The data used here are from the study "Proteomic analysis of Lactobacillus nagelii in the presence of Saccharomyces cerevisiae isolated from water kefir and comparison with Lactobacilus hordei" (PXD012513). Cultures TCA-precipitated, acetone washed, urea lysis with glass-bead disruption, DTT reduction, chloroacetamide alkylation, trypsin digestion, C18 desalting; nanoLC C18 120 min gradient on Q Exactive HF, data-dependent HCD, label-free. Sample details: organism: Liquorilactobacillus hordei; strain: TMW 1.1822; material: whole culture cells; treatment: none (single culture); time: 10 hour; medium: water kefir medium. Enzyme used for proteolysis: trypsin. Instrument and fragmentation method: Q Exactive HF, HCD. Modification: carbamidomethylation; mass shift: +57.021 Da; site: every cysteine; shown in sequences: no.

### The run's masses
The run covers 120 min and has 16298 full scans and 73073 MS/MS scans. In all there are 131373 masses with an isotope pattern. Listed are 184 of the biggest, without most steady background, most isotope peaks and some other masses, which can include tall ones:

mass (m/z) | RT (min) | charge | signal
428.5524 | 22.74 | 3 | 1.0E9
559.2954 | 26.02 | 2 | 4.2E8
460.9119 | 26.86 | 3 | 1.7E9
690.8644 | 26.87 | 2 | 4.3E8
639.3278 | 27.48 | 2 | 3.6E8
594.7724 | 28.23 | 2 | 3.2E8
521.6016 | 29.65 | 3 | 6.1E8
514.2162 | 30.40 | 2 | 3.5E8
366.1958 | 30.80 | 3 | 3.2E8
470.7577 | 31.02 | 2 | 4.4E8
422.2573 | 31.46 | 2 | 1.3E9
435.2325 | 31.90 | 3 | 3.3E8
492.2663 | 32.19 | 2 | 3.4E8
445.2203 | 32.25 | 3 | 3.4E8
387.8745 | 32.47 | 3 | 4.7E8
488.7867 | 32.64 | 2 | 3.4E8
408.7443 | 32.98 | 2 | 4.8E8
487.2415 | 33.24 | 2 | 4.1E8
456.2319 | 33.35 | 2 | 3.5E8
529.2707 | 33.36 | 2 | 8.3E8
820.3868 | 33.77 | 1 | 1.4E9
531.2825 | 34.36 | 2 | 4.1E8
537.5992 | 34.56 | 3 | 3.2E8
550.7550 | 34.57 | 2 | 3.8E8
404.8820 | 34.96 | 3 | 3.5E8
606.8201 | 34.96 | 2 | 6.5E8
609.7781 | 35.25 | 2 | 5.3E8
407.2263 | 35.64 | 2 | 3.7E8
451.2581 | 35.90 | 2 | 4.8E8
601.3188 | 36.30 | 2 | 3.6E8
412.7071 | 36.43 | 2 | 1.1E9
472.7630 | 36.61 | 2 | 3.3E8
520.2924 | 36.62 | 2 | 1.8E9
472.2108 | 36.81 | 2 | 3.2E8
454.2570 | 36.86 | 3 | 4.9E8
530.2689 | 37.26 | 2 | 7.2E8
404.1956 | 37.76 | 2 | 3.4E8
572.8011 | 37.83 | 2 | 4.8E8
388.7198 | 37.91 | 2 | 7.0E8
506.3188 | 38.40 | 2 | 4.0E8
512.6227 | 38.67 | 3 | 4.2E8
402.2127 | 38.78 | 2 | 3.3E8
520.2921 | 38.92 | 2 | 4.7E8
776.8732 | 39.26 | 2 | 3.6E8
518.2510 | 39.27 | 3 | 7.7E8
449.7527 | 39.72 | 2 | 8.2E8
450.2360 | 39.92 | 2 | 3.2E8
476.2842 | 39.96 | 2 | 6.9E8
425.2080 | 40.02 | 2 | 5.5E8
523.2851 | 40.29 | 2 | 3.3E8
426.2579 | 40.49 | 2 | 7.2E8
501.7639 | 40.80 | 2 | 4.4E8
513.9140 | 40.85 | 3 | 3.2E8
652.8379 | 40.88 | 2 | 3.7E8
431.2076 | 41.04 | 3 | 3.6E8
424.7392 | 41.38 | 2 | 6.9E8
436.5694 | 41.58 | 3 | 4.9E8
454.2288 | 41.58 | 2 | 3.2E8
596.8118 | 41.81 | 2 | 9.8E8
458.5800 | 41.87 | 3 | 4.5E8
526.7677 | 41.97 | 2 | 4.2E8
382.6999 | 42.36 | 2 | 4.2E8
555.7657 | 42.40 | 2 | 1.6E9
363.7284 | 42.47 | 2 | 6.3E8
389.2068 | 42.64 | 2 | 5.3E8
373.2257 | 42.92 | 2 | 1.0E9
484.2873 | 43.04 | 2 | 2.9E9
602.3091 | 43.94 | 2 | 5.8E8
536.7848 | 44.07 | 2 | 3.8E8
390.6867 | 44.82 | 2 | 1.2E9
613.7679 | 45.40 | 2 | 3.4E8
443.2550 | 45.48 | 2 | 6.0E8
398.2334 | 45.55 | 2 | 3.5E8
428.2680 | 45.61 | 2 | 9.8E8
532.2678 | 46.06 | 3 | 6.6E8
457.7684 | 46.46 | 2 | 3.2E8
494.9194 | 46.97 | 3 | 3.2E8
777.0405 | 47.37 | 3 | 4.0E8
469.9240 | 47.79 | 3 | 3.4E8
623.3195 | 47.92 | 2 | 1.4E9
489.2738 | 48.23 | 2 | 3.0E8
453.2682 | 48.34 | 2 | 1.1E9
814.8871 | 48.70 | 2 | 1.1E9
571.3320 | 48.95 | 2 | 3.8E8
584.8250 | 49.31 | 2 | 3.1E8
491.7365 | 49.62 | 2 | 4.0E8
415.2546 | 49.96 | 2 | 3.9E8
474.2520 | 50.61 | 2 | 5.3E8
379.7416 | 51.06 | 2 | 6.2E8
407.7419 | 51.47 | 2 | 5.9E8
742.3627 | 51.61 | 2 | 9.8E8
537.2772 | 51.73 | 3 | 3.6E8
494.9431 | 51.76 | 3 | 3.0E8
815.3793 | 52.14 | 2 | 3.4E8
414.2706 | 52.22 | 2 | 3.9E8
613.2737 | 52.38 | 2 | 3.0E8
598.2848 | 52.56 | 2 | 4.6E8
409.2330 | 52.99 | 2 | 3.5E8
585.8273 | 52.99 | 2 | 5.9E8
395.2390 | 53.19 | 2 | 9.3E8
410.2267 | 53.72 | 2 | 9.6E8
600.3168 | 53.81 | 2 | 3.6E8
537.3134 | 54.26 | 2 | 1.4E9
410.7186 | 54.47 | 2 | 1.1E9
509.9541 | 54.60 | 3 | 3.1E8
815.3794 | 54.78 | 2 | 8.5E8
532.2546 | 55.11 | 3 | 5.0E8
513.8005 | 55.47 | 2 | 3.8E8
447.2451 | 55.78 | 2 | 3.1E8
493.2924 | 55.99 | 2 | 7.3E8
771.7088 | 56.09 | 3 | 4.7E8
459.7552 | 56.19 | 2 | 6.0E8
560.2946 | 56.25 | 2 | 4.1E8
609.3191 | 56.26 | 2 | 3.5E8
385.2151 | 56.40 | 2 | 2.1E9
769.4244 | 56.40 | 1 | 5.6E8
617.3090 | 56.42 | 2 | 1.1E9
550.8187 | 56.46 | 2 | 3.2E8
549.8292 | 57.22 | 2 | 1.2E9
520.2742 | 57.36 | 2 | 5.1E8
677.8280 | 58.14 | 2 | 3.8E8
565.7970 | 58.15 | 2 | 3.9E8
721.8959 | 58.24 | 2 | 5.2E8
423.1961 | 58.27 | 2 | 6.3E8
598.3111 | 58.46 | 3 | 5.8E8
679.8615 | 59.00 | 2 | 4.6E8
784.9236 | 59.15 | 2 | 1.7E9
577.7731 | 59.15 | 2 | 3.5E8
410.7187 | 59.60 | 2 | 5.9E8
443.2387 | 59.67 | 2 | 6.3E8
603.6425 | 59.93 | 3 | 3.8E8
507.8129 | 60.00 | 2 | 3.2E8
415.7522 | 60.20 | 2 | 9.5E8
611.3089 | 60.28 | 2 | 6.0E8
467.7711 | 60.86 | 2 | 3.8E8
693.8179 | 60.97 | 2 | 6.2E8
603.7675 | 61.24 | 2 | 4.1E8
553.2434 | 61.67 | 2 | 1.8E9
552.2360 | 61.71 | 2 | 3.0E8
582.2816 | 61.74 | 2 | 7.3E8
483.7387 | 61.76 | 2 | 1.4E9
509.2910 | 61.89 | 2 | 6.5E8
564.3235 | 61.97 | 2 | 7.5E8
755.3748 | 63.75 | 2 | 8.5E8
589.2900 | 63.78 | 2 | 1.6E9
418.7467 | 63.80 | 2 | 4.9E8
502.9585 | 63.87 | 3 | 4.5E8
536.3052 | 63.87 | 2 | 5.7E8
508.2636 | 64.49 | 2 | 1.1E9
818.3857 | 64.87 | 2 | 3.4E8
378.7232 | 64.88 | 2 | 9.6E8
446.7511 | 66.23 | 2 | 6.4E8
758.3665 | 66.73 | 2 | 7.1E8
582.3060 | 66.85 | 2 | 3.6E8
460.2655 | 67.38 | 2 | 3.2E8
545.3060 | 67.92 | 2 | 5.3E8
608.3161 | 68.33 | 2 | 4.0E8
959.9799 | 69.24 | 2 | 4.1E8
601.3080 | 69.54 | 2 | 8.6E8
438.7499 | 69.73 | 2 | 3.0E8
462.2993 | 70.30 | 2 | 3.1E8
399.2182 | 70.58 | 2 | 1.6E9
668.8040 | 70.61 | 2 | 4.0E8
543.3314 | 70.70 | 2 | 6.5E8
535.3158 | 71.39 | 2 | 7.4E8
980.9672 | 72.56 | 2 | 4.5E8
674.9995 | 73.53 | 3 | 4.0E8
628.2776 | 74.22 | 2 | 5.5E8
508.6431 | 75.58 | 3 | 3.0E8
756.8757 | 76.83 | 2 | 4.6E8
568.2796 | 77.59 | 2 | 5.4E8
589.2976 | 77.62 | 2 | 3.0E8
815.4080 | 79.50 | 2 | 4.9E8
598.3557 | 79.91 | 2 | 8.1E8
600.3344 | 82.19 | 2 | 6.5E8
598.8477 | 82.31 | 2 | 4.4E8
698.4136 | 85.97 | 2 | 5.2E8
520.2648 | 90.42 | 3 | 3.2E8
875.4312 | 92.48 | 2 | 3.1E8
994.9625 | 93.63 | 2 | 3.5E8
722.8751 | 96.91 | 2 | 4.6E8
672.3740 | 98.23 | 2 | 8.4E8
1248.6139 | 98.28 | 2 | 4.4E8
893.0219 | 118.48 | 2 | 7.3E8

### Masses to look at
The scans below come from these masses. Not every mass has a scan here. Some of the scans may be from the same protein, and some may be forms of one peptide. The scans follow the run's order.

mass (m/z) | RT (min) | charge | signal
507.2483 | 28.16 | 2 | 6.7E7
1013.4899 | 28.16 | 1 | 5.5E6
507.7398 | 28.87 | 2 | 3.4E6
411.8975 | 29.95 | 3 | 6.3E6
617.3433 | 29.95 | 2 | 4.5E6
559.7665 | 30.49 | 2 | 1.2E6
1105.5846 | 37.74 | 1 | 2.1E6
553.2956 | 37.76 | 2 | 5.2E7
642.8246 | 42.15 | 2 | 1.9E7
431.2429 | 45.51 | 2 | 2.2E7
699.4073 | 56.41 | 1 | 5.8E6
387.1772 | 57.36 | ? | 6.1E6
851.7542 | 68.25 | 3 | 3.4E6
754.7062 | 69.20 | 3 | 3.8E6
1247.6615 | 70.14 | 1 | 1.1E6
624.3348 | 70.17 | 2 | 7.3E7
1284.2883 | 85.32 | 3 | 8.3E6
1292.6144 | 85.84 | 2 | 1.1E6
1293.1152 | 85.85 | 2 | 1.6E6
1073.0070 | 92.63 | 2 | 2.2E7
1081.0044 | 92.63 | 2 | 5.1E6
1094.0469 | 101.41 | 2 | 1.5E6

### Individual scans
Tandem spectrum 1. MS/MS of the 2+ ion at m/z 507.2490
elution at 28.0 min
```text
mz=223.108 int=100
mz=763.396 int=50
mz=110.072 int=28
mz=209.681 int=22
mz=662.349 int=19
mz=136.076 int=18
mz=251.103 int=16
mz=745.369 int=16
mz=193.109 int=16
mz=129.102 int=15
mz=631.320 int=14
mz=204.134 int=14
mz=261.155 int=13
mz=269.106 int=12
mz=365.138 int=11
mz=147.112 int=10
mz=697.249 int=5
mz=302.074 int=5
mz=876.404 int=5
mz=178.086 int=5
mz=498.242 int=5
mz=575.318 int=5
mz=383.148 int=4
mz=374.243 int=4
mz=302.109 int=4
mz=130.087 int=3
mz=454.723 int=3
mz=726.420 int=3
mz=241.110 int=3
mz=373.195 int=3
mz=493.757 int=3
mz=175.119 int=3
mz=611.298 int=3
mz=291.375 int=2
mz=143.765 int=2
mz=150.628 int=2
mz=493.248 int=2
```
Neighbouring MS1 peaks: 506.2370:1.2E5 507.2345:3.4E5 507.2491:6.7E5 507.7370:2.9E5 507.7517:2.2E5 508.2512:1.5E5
Candidate peptides:
#1 SYTSNSLNK (near certain)
Fragment assignments: 147.112 y1, 261.155 y2, 374.243 y3, 575.318 y5, 662.349 y6, 763.396 y7, 251.103 b2, 129.102 y1-18, 130.087 y1-17, 373.195 y7-18^2, 454.723 y8-18^2, 223.108 a2, 498.242 precursor-18^2, 136.076 imm(Y)

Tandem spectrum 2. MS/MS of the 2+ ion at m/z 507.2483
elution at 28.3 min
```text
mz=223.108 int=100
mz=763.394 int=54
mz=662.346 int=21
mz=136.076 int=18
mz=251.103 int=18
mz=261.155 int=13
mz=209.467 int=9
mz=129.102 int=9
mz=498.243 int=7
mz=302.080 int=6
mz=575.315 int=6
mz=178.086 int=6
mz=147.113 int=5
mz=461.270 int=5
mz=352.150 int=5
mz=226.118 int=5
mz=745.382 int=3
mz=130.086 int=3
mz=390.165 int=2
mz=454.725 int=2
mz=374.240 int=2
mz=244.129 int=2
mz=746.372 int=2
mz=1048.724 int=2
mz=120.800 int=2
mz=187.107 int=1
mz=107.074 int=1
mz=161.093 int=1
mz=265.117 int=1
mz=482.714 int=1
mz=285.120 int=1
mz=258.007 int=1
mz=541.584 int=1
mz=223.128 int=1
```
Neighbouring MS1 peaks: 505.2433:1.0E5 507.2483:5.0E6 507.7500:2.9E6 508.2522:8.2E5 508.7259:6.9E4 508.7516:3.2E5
The same precursor as scan 1 and at about the same time. The peaks in common include scan 1's b2, y1, y2, y3, y5, y6 and y7.
Candidate peptides:
#1 SYTSNSLNK (near certain)
Fragment assignments: 147.113 y1, 261.155 y2, 374.240 y3, 461.270 y4, 575.315 y5, 662.346 y6, 763.394 y7, 251.103 b2, 352.150 b3, 129.102 y1-18, 130.086 y1-17, 244.129 y2-17, 745.382 y7-18, 746.372 y7-17, 454.725 y8-18^2, 223.108 a2, 498.243 precursor-18^2, 265.117 int(YT), 390.165 int(TSNS), 136.076 imm(Y)

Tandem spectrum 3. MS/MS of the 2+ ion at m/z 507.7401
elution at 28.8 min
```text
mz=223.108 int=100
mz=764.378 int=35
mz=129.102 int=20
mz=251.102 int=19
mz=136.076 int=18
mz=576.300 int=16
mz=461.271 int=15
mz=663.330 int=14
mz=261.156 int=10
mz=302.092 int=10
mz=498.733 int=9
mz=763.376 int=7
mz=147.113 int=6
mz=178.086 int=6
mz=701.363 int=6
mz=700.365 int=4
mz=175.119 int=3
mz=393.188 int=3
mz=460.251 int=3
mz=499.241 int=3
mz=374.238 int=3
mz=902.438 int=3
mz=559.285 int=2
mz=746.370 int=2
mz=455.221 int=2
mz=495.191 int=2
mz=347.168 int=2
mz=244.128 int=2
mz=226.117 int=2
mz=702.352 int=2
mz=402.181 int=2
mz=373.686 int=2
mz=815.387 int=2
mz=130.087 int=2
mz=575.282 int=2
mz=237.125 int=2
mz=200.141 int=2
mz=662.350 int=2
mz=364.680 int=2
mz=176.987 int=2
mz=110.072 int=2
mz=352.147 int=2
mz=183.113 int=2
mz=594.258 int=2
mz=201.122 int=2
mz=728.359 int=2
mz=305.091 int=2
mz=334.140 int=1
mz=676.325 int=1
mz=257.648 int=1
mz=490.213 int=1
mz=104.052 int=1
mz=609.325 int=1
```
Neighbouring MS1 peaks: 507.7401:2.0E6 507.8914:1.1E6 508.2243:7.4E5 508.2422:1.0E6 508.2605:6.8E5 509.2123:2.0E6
Against scan 1, the neutral mass is about 0.98 Da heavier. The peaks in common include that scan's b2, y1, y2 and y3. Shifted by that mass: that scan's y5 to 576.300, y6 to 663.330, y7 to 764.378.
Candidate peptides:
#1 SYTSN(+0.98)SLNK (near certain)
Fragment assignments: 147.113 y1, 261.156 y2, 374.238 y3, 461.271 y4, 576.300 y5, 663.330 y6, 764.378 y7, 251.102 b2, 352.147 b3, 129.102 y1-18, 130.087 y1-17, 244.128 y2-17, 746.370 y7-18, 373.686 y7-18^2, 455.221 y8-18^2, 334.140 b3-18, 223.108 a2, 498.733 precursor-18^2, 183.113 int(SL-18), 201.122 int(SL), 136.076 imm(Y)

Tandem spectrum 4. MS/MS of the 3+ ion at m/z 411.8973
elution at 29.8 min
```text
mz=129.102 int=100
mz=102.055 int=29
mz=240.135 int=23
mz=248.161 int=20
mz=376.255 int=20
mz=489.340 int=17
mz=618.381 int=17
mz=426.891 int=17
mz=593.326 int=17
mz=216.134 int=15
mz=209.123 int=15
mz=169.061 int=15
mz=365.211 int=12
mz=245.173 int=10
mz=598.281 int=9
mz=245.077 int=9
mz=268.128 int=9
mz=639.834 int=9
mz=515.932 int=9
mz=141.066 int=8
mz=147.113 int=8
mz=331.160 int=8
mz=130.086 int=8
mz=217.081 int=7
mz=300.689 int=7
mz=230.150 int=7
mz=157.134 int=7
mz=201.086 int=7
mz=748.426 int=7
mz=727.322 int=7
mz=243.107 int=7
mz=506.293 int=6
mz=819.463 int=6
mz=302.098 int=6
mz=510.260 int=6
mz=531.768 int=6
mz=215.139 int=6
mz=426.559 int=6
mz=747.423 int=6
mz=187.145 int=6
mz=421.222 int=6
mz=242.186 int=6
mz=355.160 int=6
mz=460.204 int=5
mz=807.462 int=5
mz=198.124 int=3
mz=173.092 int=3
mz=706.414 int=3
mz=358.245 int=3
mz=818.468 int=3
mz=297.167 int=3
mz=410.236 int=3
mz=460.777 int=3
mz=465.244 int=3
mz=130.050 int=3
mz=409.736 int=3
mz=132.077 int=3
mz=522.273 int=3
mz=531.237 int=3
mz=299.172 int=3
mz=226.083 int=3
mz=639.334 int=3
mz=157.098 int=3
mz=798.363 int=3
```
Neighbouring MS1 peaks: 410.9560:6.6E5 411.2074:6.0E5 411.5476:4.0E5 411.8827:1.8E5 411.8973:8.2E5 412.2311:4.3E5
Candidate peptides:
#1 NQAITLSGSSKK (very likely)
Fragment assignments: 147.113 y1, 506.293 y5, 593.326 y6, 297.167 y6^2, 706.414 y7, 807.462 y8, 460.777 y9^2, 243.107 b2, 129.102 y1-18, 130.086 y1-17, 216.134 y4-18^2, 226.083 b2-17, 510.260 b5-18

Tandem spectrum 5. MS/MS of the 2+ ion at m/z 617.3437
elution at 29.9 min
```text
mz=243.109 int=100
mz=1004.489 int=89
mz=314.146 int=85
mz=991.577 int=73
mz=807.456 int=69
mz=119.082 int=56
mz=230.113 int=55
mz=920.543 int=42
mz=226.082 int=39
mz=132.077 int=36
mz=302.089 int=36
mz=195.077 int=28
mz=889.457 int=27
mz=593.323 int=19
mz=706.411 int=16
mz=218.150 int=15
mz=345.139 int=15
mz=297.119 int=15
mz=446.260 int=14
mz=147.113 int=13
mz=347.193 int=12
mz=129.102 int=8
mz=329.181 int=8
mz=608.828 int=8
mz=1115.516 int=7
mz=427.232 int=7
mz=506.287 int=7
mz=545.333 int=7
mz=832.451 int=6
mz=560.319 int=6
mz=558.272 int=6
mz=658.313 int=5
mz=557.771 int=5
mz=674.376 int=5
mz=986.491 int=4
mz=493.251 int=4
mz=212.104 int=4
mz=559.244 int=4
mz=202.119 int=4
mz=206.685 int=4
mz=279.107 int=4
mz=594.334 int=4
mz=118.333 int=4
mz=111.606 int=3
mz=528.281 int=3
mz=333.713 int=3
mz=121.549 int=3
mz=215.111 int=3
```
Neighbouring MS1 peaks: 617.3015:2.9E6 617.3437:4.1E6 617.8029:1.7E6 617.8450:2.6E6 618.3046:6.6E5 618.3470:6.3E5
The same neutral mass as scan 4, in a different charge state and at about the same time. Recurring here: that scan's b2, y1, y5, y6, y7 and y8.
Candidate peptides:
#1 NQAITLSGSSKK (near certain)
Fragment assignments: 147.113 y1, 506.287 y5, 593.323 y6, 706.411 y7, 807.456 y8, 920.543 y9, 991.577 y10, 560.319 y11^2, 243.109 b2, 314.146 b3, 427.232 b4, 528.281 b5, 129.102 y1-18, 226.082 b2-17, 297.119 b3-17, 215.111 a2, 608.828 precursor-17^2

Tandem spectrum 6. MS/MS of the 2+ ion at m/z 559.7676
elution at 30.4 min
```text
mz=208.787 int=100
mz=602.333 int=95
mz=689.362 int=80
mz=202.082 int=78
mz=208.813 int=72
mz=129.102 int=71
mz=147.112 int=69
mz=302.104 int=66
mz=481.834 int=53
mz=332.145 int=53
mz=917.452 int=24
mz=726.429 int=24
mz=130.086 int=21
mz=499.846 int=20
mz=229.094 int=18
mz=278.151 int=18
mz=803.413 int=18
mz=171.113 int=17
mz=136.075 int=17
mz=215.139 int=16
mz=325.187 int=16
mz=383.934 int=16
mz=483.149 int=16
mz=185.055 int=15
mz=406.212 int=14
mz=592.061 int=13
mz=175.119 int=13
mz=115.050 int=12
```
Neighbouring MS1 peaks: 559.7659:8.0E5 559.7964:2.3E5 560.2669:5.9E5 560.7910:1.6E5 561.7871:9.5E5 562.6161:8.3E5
Candidate peptides:
#1 SNNNSPVQMK (near certain)
Fragment assignments: 147.112 y1, 278.151 y2, 406.212 y3, 602.333 y5, 689.362 y6, 803.413 y7, 917.452 y8, 202.082 b2, 129.102 y1-18, 130.086 y1-17, 185.055 b2-17, 229.094 int(NN), 325.187 int(PVQ)

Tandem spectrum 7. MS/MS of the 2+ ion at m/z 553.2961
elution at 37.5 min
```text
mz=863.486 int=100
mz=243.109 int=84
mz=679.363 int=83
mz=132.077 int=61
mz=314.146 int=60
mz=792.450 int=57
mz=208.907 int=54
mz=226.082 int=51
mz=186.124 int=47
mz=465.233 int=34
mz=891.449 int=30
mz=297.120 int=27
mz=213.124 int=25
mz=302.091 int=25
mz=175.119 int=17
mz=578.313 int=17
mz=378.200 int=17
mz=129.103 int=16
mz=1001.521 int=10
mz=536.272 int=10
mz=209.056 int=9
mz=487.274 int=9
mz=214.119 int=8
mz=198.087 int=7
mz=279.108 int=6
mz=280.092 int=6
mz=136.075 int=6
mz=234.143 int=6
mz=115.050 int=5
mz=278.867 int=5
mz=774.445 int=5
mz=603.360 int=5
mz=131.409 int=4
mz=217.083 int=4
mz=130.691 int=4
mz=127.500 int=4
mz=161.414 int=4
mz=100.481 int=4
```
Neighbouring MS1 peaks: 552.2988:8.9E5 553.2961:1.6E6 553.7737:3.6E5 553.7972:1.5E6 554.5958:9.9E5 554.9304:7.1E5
Compared with scan 4, the neutral mass is about 128.09 Da lighter. Recurring here: that scan's b2. Shifted by that mass: that scan's y5 to 378.200 (y4 here), y6 to 465.233 (y5 here), y7 to 578.313 (y6 here), y8 to 679.363 (y7 here).
Candidate peptides:
#1 NQAITLSGSSK (near certain)
Fragment assignments: 234.143 y2, 378.200 y4, 465.233 y5, 578.313 y6, 679.363 y7, 792.450 y8, 863.486 y9, 243.109 b2, 314.146 b3, 129.103 y1-18, 774.445 y8-18, 487.274 y10-18^2, 226.082 b2-17, 297.120 b3-17

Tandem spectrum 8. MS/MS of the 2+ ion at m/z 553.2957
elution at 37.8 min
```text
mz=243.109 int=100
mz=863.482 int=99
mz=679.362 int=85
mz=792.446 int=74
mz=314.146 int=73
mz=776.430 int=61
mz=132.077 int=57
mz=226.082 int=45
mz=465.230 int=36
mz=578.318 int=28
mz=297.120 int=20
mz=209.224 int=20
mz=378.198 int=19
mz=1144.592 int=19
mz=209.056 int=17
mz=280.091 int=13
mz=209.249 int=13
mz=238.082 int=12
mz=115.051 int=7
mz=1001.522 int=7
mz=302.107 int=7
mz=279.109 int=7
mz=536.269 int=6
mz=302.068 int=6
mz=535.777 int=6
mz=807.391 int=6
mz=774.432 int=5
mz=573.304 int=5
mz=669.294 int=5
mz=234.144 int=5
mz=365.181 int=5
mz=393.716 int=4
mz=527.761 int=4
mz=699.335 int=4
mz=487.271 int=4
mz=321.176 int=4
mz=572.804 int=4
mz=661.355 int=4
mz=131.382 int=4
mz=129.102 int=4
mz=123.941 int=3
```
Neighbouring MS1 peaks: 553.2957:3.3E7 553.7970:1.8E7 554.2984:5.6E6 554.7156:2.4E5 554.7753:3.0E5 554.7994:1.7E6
The same precursor as scan 7 and at about the same time. Recurring here: scan 7's b3, y2, y4, y5, y6, y7, y8 and y9.
Candidate peptides:
#1 NQAITLSGSSK (near certain)
Fragment assignments: 234.144 y2, 321.176 y3, 378.198 y4, 465.230 y5, 578.318 y6, 679.362 y7, 792.446 y8, 863.482 y9, 243.109 b2, 314.146 b3, 129.102 y1-18, 661.355 y7-18, 774.432 y8-18, 487.271 y10-18^2, 226.082 b2-17, 297.120 b3-17

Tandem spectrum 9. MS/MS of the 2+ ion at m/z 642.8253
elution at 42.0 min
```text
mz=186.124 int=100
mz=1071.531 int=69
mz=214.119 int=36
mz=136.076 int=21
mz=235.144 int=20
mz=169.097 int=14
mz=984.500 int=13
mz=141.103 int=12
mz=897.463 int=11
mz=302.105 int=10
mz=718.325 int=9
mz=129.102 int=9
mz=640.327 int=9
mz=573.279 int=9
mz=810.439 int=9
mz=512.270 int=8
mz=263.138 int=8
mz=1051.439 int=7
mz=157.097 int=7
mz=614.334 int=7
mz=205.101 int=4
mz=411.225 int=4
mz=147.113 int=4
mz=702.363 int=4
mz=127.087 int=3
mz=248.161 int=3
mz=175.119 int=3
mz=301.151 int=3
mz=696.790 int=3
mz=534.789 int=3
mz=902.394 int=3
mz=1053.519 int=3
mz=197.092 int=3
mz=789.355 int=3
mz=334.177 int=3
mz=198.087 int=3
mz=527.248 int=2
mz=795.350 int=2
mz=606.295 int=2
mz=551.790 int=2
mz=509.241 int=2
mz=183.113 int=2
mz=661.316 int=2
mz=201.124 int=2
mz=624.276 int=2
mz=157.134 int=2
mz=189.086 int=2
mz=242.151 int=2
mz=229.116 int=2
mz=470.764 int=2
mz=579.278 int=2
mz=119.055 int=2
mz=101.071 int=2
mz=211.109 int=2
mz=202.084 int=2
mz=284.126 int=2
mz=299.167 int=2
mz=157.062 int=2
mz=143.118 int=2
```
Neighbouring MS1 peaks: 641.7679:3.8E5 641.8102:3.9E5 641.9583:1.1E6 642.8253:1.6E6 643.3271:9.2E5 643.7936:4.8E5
Candidate peptides:
#1 NVSSSGIQTYTK (near certain)
Fragment assignments: 147.113 y1, 248.161 y2, 411.225 y3, 512.270 y4, 640.327 y5, 810.439 y7, 897.463 y8, 984.500 y9, 1071.531 y10, 214.119 b2, 301.151 b3, 129.102 y1-18, 1053.519 y10-18, 197.092 b2-17, 284.126 b3-17, 186.124 a2, 242.151 int(IQ), 101.071 imm(Q), 136.076 imm(Y)

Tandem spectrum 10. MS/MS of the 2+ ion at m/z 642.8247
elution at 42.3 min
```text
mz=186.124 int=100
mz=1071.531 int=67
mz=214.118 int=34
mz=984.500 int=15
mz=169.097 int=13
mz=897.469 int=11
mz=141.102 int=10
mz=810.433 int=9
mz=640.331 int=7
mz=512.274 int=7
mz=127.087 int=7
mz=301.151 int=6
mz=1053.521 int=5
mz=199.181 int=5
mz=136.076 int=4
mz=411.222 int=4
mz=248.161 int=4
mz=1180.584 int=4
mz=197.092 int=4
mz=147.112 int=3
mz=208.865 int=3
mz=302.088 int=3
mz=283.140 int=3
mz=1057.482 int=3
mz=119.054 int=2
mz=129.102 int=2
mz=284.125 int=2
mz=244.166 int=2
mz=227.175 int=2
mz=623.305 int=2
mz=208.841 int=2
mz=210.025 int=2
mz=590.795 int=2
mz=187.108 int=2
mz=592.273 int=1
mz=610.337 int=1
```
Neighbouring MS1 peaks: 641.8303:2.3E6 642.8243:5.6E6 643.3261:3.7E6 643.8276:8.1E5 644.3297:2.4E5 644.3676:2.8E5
The same precursor as scan 9 and at about the same time. Shared peaks include that scan's y2, y3, y4, y5, y7, y8, y9 and y10.
Candidate peptides:
#1 NVSSSGIQTYTK (near certain)
Fragment assignments: 147.112 y1, 248.161 y2, 411.222 y3, 512.274 y4, 640.331 y5, 810.433 y7, 897.469 y8, 984.500 y9, 1071.531 y10, 214.118 b2, 301.151 b3, 129.102 y1-18, 623.305 y5-17, 1053.521 y10-18, 197.092 b2-17, 283.140 b3-18, 284.125 b3-17, 186.124 a2, 169.097 int(VS-18), 187.108 int(VS), 136.076 imm(Y)

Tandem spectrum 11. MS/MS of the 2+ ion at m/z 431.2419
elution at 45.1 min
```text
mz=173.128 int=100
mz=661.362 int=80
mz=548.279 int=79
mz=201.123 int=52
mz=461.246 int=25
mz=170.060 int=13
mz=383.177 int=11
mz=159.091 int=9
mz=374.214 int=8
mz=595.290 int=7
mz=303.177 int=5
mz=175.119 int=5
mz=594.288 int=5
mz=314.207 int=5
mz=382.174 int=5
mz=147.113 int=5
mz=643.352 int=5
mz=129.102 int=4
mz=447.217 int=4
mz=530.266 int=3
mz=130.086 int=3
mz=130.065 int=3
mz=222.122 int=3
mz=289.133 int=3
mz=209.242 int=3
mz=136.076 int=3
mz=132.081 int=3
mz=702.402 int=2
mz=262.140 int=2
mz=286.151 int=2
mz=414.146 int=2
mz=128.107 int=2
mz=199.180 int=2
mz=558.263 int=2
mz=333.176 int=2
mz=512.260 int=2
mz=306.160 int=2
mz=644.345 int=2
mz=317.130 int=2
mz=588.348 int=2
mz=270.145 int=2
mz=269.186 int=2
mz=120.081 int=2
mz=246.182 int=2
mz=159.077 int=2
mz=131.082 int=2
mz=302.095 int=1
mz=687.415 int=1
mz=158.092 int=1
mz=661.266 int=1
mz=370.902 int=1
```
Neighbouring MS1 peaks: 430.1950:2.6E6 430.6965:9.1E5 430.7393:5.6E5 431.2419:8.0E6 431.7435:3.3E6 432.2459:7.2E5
Candidate peptides:
#1 SLLSSAGAR (near certain)
Fragment assignments: 175.119 y1, 303.177 y3, 374.214 y4, 461.246 y5, 548.279 y6, 661.362 y7, 201.123 b2, 314.207 b3, 158.092 y1-17, 286.151 y3-17, 222.122 y5-18^2, 530.266 y6-18, 643.352 y7-18, 173.128 a2, 131.082 int(SA-28), 159.077 int(SA)

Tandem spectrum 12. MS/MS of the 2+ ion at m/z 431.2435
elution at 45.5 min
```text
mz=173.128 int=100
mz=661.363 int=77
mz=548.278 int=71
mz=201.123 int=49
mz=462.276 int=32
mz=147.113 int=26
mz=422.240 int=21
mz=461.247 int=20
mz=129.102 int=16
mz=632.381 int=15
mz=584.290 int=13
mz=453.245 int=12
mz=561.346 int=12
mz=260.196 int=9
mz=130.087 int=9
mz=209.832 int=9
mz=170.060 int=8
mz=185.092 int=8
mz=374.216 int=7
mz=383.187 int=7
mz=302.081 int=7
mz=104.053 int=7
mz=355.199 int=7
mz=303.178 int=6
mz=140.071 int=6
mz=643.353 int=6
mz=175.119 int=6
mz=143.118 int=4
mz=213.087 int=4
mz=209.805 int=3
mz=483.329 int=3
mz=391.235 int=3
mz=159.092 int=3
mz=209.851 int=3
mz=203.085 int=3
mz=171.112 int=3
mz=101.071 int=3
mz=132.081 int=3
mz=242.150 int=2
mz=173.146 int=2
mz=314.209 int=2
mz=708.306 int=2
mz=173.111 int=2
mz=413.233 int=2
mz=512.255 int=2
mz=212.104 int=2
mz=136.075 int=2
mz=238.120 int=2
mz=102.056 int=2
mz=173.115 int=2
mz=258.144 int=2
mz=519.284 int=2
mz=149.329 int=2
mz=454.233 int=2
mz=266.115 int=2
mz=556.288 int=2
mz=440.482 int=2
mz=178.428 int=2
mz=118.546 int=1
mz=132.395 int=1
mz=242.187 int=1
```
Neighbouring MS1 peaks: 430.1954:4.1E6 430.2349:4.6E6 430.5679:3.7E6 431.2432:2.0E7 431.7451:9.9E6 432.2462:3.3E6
The same precursor as scan 11 and at about the same time. Shared peaks include scan 11's b2, b3, y1, y3, y4, y5, y6 and y7.
Candidate peptides:
#1 SLLSSAGAR (near certain)
Fragment assignments: 175.119 y1, 303.178 y3, 374.216 y4, 461.247 y5, 548.278 y6, 661.363 y7, 201.123 b2, 314.209 b3, 643.353 y7-18, 173.128 a2, 422.240 precursor-18^2

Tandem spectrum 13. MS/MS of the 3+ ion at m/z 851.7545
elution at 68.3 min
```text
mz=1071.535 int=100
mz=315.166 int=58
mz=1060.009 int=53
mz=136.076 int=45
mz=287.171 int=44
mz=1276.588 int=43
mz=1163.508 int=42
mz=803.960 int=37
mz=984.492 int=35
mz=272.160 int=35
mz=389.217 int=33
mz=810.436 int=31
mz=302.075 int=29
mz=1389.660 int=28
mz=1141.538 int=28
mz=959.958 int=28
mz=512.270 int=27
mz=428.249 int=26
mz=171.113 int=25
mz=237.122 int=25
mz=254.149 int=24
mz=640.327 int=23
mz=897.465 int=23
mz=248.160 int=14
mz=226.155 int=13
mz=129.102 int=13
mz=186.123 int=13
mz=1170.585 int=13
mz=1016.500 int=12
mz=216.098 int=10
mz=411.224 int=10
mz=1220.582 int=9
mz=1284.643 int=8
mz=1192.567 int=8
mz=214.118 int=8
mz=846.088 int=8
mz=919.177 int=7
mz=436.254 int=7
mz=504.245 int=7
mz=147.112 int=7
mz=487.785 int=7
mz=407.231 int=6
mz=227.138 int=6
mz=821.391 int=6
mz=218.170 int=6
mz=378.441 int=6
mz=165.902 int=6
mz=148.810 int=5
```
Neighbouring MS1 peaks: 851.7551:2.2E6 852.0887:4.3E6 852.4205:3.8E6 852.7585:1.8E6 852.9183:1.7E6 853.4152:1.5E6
Relative to scan 9, this peptide measures about 1268.61 Da heavier. Shared peaks include scan 9's y2, y3, y4, y5, y7, y8, y9 and y10.
Candidate peptides:
#1 LGTYSLNYNDKNVSSSGIQTYTK (near certain)
Fragment assignments: 147.112 y1, 248.160 y2, 411.224 y3, 512.270 y4, 640.327 y5, 810.436 y7, 897.465 y8, 984.492 y9, 1071.535 y10, 1170.585 y11, 1284.643 y12, 959.958 y17^2, 1016.500 y18^2, 1060.009 y19^2, 1220.582 y22^2, 171.113 b2, 272.160 b3, 129.102 y1-18, 254.149 b3-18, 504.245 b5-18, 846.088 precursor-17^3, 186.123 int(NV-28), 214.118 int(NV), 315.166 int(SLN), 136.076 imm(Y)

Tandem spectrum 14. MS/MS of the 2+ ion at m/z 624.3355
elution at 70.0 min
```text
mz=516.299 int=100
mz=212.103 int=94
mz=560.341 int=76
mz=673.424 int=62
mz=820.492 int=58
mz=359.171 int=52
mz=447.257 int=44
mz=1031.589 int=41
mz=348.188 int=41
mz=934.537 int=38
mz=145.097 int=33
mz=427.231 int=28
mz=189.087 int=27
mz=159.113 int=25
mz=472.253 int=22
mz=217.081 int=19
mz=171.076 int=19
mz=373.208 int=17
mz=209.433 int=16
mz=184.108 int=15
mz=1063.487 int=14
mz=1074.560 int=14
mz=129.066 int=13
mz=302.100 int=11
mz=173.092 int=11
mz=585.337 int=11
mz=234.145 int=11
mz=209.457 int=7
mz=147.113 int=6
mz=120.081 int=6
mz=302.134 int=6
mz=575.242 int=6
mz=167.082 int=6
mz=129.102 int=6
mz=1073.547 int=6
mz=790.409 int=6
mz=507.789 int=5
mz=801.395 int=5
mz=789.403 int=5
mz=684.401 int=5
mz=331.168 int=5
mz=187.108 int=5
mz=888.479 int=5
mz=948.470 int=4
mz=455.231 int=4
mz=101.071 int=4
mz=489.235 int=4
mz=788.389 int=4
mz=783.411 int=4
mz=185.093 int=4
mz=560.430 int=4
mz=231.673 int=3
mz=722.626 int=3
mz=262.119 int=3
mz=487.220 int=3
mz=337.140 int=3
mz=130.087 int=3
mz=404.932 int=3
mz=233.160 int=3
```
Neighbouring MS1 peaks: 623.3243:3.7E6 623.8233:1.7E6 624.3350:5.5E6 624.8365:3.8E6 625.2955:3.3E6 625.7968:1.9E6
Candidate peptides:
#1 TDPNFIIVNSK (near certain)
Fragment assignments: 147.113 y1, 234.145 y2, 348.188 y3, 447.257 y4, 560.341 y5, 673.424 y6, 820.492 y7, 934.537 y8, 1031.589 y9, 516.299 y9^2, 217.081 b2, 575.242 b5, 129.102 y1-18, 130.087 y1-17, 507.789 y9-17^2, 783.411 b7-18, 189.087 a2, 184.108 int(PN-28), 212.103 int(PN), 262.119 int(NF), 359.171 int(PNF), 472.253 int(PNFI), 585.337 int(PNFII), 120.081 imm(F)

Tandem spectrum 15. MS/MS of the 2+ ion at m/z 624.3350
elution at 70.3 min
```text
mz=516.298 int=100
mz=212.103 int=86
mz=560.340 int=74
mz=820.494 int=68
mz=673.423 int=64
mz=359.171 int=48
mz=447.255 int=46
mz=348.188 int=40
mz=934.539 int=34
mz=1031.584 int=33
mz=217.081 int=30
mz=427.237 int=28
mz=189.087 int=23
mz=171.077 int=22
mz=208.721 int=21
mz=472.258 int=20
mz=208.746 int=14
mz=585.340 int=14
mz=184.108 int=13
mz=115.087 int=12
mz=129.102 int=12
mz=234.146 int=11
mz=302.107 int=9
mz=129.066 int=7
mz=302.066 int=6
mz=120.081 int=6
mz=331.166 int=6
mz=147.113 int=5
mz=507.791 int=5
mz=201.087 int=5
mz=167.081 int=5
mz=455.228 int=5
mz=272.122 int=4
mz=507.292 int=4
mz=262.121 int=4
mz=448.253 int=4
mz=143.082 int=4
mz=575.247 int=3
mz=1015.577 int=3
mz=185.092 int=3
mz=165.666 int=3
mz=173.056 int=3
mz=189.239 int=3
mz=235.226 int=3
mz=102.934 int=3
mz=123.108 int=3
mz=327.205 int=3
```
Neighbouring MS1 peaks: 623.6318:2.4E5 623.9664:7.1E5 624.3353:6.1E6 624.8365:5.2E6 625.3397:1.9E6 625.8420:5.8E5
Same precursor as scan 14 and at about the same time. The peaks in common include that scan's y3, y4, y5, y6, y7, y8, y9 and y9^2.
Candidate peptides:
#1 TDPNFIIVNSK (near certain)
Fragment assignments: 147.113 y1, 234.146 y2, 348.188 y3, 447.255 y4, 560.340 y5, 673.423 y6, 820.494 y7, 934.539 y8, 1031.584 y9, 516.298 y9^2, 217.081 b2, 575.247 b5, 129.102 y1-18, 331.166 y3-17, 507.292 y9-18^2, 507.791 y9-17^2, 189.087 a2, 184.108 int(PN-28), 212.103 int(PN), 262.121 int(NF), 327.205 int(IVN), 359.171 int(PNF), 472.258 int(PNFI), 585.340 int(PNFII), 120.081 imm(F)

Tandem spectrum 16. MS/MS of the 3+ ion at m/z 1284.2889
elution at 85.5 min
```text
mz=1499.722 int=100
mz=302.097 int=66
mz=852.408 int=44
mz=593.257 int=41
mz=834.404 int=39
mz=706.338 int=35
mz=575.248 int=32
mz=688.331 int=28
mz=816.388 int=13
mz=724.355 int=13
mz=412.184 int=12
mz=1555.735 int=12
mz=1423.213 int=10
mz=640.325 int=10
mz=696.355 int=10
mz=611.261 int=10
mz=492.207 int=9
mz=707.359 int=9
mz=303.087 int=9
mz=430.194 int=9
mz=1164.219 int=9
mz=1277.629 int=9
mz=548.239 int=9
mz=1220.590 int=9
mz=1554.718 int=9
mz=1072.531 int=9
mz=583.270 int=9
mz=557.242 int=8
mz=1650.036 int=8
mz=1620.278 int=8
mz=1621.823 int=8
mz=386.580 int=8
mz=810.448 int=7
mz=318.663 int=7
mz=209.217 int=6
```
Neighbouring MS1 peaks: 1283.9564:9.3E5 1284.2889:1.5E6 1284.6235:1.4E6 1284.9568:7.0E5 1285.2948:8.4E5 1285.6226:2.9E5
Candidate peptides:
#1 TTGTSYIQPGYQLGTYSLNYNDKNVSSSGIQTYTK picked at isotope +1 (toss-up)
Fragment assignments: 640.325 y5, 810.448 y7, 1220.590 y22^2, 1499.722 y27^2, 1620.278 y29^2, 611.261 b6, 724.355 b7, 852.408 b8, 1554.718 y28-18^2, 430.194 b5-18, 593.257 b6-18, 706.338 b7-18, 834.404 b8-18, 583.270 a6, 696.355 a7

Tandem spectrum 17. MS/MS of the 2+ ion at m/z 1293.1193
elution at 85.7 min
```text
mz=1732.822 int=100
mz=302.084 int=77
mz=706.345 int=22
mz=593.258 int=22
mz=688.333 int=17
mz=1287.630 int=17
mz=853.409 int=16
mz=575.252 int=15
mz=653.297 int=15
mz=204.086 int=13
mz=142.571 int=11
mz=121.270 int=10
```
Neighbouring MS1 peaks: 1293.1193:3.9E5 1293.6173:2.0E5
Candidate peptides:
#1 TTGTSYIQPGYQLGTYSLNYNDK picked at isotope +1 (toss-up)
Fragment assignments: 653.297 y5, 853.409 y7, 1287.630 y11, 1732.822 y15, 593.258 b6-18, 706.345 b7-18

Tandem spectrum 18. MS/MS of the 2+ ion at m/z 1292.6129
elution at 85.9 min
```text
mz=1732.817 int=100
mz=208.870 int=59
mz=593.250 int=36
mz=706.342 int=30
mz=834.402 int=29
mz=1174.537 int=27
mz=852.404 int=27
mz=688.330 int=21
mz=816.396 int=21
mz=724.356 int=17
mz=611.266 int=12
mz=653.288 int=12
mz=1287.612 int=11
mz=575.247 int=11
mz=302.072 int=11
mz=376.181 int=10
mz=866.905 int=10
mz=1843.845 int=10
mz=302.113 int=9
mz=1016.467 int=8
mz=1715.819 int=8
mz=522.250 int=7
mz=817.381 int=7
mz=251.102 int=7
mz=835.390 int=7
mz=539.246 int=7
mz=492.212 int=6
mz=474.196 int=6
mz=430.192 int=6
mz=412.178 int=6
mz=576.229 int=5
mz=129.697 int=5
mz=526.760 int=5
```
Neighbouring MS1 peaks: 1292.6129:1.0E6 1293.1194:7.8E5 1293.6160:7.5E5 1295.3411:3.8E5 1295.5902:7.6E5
Candidate peptides:
#1 TTGTSYIQPGYQLGTYSLNYNDK (very likely)
Fragment assignments: 376.181 y3, 539.246 y4, 653.288 y5, 1016.467 y8, 1174.537 y10, 1287.612 y11, 1732.817 y15, 866.905 y15^2, 611.266 b6, 724.356 b7, 852.404 b8, 1843.845 y16-17, 430.192 b5-18, 593.250 b6-18, 706.342 b7-18, 834.402 b8-18, 835.390 b8-17, 251.102 int(SY)

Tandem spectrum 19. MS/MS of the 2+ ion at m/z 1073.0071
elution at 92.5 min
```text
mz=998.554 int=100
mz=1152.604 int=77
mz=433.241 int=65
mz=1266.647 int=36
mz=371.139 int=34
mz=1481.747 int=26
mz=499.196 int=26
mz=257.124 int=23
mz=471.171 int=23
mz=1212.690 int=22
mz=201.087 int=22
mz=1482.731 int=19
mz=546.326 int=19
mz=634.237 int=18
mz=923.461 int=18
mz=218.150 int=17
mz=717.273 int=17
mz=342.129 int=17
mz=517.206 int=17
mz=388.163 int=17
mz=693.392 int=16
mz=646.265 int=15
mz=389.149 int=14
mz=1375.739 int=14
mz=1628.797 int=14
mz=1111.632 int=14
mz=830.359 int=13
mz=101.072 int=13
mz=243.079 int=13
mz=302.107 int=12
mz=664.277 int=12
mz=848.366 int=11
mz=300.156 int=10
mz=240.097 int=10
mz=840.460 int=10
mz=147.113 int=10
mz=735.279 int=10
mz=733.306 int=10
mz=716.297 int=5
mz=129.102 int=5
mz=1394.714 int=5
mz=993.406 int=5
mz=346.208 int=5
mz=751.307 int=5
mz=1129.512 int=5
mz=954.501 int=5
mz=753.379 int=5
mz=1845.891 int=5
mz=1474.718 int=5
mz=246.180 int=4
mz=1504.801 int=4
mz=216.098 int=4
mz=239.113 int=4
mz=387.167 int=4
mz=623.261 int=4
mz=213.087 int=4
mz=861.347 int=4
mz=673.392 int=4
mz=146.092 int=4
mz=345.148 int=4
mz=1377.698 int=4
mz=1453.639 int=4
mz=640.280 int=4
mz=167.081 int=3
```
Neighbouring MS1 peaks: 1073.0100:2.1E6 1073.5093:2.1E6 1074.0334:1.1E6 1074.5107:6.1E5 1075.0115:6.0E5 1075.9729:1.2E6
Candidate peptides:
#1 EMQQFSQNPTNFFISQAK (near certain)
Fragment assignments: 147.113 y1, 218.150 y2, 346.208 y3, 433.241 y4, 546.326 y5, 693.392 y6, 840.460 y7, 954.501 y8, 1152.604 y10, 1266.647 y11, 1394.714 y12, 1481.747 y13, 1628.797 y14, 389.149 b3, 517.206 b4, 664.277 b5, 751.307 b6, 993.406 b8, 129.102 y1-18, 1377.698 y12-17, 243.079 b2-18, 371.139 b3-18, 499.196 b4-18, 646.265 b5-18, 733.306 b6-18, 861.347 b7-18, 216.098 int(SQ), 257.124 int(QQ), 388.163 int(MQQ), 101.072 imm(Q)
Likely co-fragmented peptide: AEVPDEEYTIPLDEANIVK/2 at m/z 1073.04, with 201.087 b2, 246.180 y2, 300.156 b3, 673.392 y6, 998.554 y9, 1111.632 y10, 1212.690 y11, 1375.739 y12

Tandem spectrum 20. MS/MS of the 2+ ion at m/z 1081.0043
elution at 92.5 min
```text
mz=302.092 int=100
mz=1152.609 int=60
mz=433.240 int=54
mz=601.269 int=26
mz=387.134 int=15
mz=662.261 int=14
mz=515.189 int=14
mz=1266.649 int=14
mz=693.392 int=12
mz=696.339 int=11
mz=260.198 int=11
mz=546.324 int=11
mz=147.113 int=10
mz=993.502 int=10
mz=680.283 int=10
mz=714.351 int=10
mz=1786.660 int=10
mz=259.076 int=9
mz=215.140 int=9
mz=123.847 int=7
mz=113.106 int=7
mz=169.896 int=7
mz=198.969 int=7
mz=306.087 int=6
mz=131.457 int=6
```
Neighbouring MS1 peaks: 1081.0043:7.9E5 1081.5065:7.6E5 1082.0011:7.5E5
Compared with scan 19, the neutral mass is about 15.99 Da heavier. Recurring here: that scan's y1, y4, y5, y6, y10 and y11.
Candidate peptides:
#1 EM(+15.99)QQFSQNPTNFFISQAK (very likely)
Fragment assignments: 147.113 y1, 433.240 y4, 546.324 y5, 693.392 y6, 1152.609 y10, 1266.649 y11, 259.076 b2-18, 387.134 b3-18, 515.189 b4-18, 662.261 b5-18

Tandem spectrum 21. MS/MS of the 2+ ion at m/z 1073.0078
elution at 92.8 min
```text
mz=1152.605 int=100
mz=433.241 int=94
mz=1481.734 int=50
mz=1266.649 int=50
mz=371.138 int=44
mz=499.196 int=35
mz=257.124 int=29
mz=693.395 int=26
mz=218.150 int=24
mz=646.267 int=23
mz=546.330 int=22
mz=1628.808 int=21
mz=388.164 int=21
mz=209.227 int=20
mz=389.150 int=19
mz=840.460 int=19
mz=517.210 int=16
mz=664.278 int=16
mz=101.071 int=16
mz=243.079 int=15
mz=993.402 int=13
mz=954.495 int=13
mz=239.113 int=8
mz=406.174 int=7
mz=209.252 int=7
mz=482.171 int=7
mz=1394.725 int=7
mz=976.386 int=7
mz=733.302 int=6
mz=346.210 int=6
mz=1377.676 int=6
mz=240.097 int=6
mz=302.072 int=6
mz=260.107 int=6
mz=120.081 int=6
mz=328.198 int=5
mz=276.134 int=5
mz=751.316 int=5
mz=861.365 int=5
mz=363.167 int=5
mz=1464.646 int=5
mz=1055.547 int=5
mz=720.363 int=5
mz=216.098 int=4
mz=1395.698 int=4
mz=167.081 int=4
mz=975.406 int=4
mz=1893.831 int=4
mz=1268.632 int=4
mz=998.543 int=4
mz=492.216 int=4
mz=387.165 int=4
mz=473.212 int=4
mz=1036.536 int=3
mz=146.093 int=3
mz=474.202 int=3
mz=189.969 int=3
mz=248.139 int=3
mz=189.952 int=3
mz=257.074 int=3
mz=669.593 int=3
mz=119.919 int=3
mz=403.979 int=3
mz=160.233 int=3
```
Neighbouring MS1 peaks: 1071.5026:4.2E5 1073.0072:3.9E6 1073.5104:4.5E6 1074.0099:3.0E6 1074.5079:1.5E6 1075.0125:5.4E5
The same precursor as scan 19 and at about the same time. Shared peaks include that scan's y6, y7, y8, y10, y11, y12, y13 and y14.
Candidate peptides:
#1 EMQQFSQNPTNFFISQAK (near certain)
Fragment assignments: 218.150 y2, 346.210 y3, 433.241 y4, 546.330 y5, 693.395 y6, 840.460 y7, 954.495 y8, 1055.547 y9, 1152.605 y10, 1266.649 y11, 1394.725 y12, 1481.734 y13, 1628.808 y14, 389.150 b3, 517.210 b4, 664.278 b5, 751.316 b6, 993.402 b8, 328.198 y3-18, 1377.676 y12-17, 243.079 b2-18, 371.138 b3-18, 499.196 b4-18, 646.267 b5-18, 733.302 b6-18, 861.365 b7-18, 975.406 b8-18, 976.386 b8-17, 216.098 int(SQ), 248.139 int(QF-28), 257.124 int(QQ), 260.107 int(MQ), 276.134 int(QF), 363.167 int(QFS), 388.164 int(MQQ), 101.071 imm(Q), 120.081 imm(F)

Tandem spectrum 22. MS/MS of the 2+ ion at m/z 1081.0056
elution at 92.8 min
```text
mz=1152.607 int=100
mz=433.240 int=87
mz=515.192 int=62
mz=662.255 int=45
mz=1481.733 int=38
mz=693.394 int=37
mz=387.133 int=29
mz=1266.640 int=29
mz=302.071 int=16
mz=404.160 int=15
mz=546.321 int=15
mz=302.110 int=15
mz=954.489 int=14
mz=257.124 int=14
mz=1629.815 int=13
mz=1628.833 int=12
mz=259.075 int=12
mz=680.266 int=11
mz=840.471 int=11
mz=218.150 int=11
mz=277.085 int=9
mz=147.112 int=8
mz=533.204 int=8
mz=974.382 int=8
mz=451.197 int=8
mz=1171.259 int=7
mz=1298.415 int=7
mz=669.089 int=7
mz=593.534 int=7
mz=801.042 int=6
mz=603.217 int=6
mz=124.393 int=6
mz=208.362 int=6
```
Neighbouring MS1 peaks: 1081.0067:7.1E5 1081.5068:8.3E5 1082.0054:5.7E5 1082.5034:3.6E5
The same precursor as scan 20 and at about the same time. Recurring here: that scan's y1, y4, y5, y6, y10 and y11.
Candidate peptides:
#1 EM(+15.99)QQFSQNPTNFFISQAK (near certain)
Fragment assignments: 147.112 y1, 218.150 y2, 433.240 y4, 546.321 y5, 693.394 y6, 840.471 y7, 954.489 y8, 1152.607 y10, 1266.640 y11, 1481.733 y13, 1628.833 y14, 277.085 b2, 533.204 b4, 680.266 b5, 259.075 b2-18, 387.133 b3-18, 515.192 b4-18, 662.255 b5-18, 257.124 int(QQ), 404.160 int(M(+15.99)QQ)

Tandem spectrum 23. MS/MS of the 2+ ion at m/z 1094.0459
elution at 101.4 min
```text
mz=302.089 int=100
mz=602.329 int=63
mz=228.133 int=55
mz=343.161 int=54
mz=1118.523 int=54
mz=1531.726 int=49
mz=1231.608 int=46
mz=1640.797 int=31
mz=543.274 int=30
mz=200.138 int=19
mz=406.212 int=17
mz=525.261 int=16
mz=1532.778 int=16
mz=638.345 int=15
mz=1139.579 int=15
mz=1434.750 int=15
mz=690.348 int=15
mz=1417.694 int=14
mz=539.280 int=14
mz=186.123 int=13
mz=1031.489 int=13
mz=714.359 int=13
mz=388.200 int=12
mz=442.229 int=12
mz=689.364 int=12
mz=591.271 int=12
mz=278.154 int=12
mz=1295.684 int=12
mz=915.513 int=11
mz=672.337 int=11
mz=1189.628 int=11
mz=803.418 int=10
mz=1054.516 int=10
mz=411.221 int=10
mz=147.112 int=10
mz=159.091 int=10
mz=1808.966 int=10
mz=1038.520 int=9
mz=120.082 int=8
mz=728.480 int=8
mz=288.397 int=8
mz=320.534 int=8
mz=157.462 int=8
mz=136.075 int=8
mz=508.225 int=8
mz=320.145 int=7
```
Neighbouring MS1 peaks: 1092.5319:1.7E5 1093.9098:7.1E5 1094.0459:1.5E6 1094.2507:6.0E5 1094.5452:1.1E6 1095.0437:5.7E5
Against scan 6, this peptide measures about 1068.56 Da heavier. Shared peaks include that scan's y1, y2, y3, y5, y6 and y7.
Candidate peptides:
#1 NIDVTINWLSNNNSPVQMK (near certain)
Fragment assignments: 147.112 y1, 278.154 y2, 406.212 y3, 602.329 y5, 689.364 y6, 803.418 y7, 1031.489 y9, 1118.523 y10, 1231.608 y11, 1417.694 y12, 1531.726 y13, 228.133 b2, 343.161 b3, 442.229 b4, 543.274 b5, 388.200 y3-18, 672.337 y6-17, 525.261 b5-18, 638.345 b6-18, 1139.579 b10-17, 200.138 a2, 159.091 imm(W)

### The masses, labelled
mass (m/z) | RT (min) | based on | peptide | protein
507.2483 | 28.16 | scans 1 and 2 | SYTSNSLNK | ABC transporter ATP-binding protein (A0A3S6QRM8)
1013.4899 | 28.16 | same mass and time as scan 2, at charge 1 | SYTSNSLNK | ABC transporter ATP-binding protein (A0A3S6QRM8)
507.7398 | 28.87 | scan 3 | SYTSN(+0.98)SLNK | ABC transporter ATP-binding protein (A0A3S6QRM8)
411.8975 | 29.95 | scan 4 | NQAITLSGSSKK | ABC transporter ATP-binding protein (A0A3S6QRM8)
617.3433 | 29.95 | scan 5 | NQAITLSGSSKK | ABC transporter ATP-binding protein (A0A3S6QRM8)
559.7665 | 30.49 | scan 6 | SNNNSPVQMK | ABC transporter ATP-binding protein (A0A3S6QRM8)
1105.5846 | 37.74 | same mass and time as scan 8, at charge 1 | NQAITLSGSSK | ABC transporter ATP-binding protein (A0A3S6QRM8)
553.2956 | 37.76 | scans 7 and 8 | NQAITLSGSSK | ABC transporter ATP-binding protein (A0A3S6QRM8)
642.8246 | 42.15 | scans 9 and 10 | NVSSSGIQTYTK | ABC transporter ATP-binding protein (A0A3S6QRM8)
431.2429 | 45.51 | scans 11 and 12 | SLLSSAGAR | ABC transporter ATP-binding protein (A0A3S6QRM8)
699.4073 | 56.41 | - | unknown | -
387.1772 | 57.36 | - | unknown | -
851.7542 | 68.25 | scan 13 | LGTYSLNYNDKNVSSSGIQTYTK | ABC transporter ATP-binding protein (A0A3S6QRM8)
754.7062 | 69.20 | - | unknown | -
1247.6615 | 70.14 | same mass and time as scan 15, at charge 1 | TDPNFIIVNSK | ABC transporter ATP-binding protein (A0A3S6QRM8)
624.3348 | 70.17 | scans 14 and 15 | TDPNFIIVNSK | ABC transporter ATP-binding protein (A0A3S6QRM8)
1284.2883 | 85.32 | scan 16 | TTGTSYIQPGYQLGTYSLNYNDKNVSSSGIQTYTK picked at isotope +1 (uncertain) | ABC transporter ATP-binding protein (A0A3S6QRM8), if the peptide is right
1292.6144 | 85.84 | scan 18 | TTGTSYIQPGYQLGTYSLNYNDK | ABC transporter ATP-binding protein (A0A3S6QRM8)
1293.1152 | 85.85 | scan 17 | TTGTSYIQPGYQLGTYSLNYNDK picked at isotope +1 (uncertain) | ABC transporter ATP-binding protein (A0A3S6QRM8), if the peptide is right
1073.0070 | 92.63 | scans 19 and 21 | EMQQFSQNPTNFFISQAK | ABC transporter ATP-binding protein (A0A3S6QRM8)
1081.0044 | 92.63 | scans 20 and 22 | EM(+15.99)QQFSQNPTNFFISQAK | ABC transporter ATP-binding protein (A0A3S6QRM8)
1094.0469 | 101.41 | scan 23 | NIDVTINWLSNNNSPVQMK | ABC transporter ATP-binding protein (A0A3S6QRM8)

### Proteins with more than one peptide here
- Scans 1, 2, 3, 4, 5, 6, 7, 8, 9, 10, 11, 12, 13, 14, 15, 18, 19, 20, 21, 22 and 23: 11 peptides of ABC transporter ATP-binding protein (BSQ49_00855, A0A3S6QRM8, Liquorilactobacillus hordei). These scans cover residues 324-341, 348-391, 405-416, 424-442 and 471-490 of its 663 residues. Scans 16 and 17 may belong here too.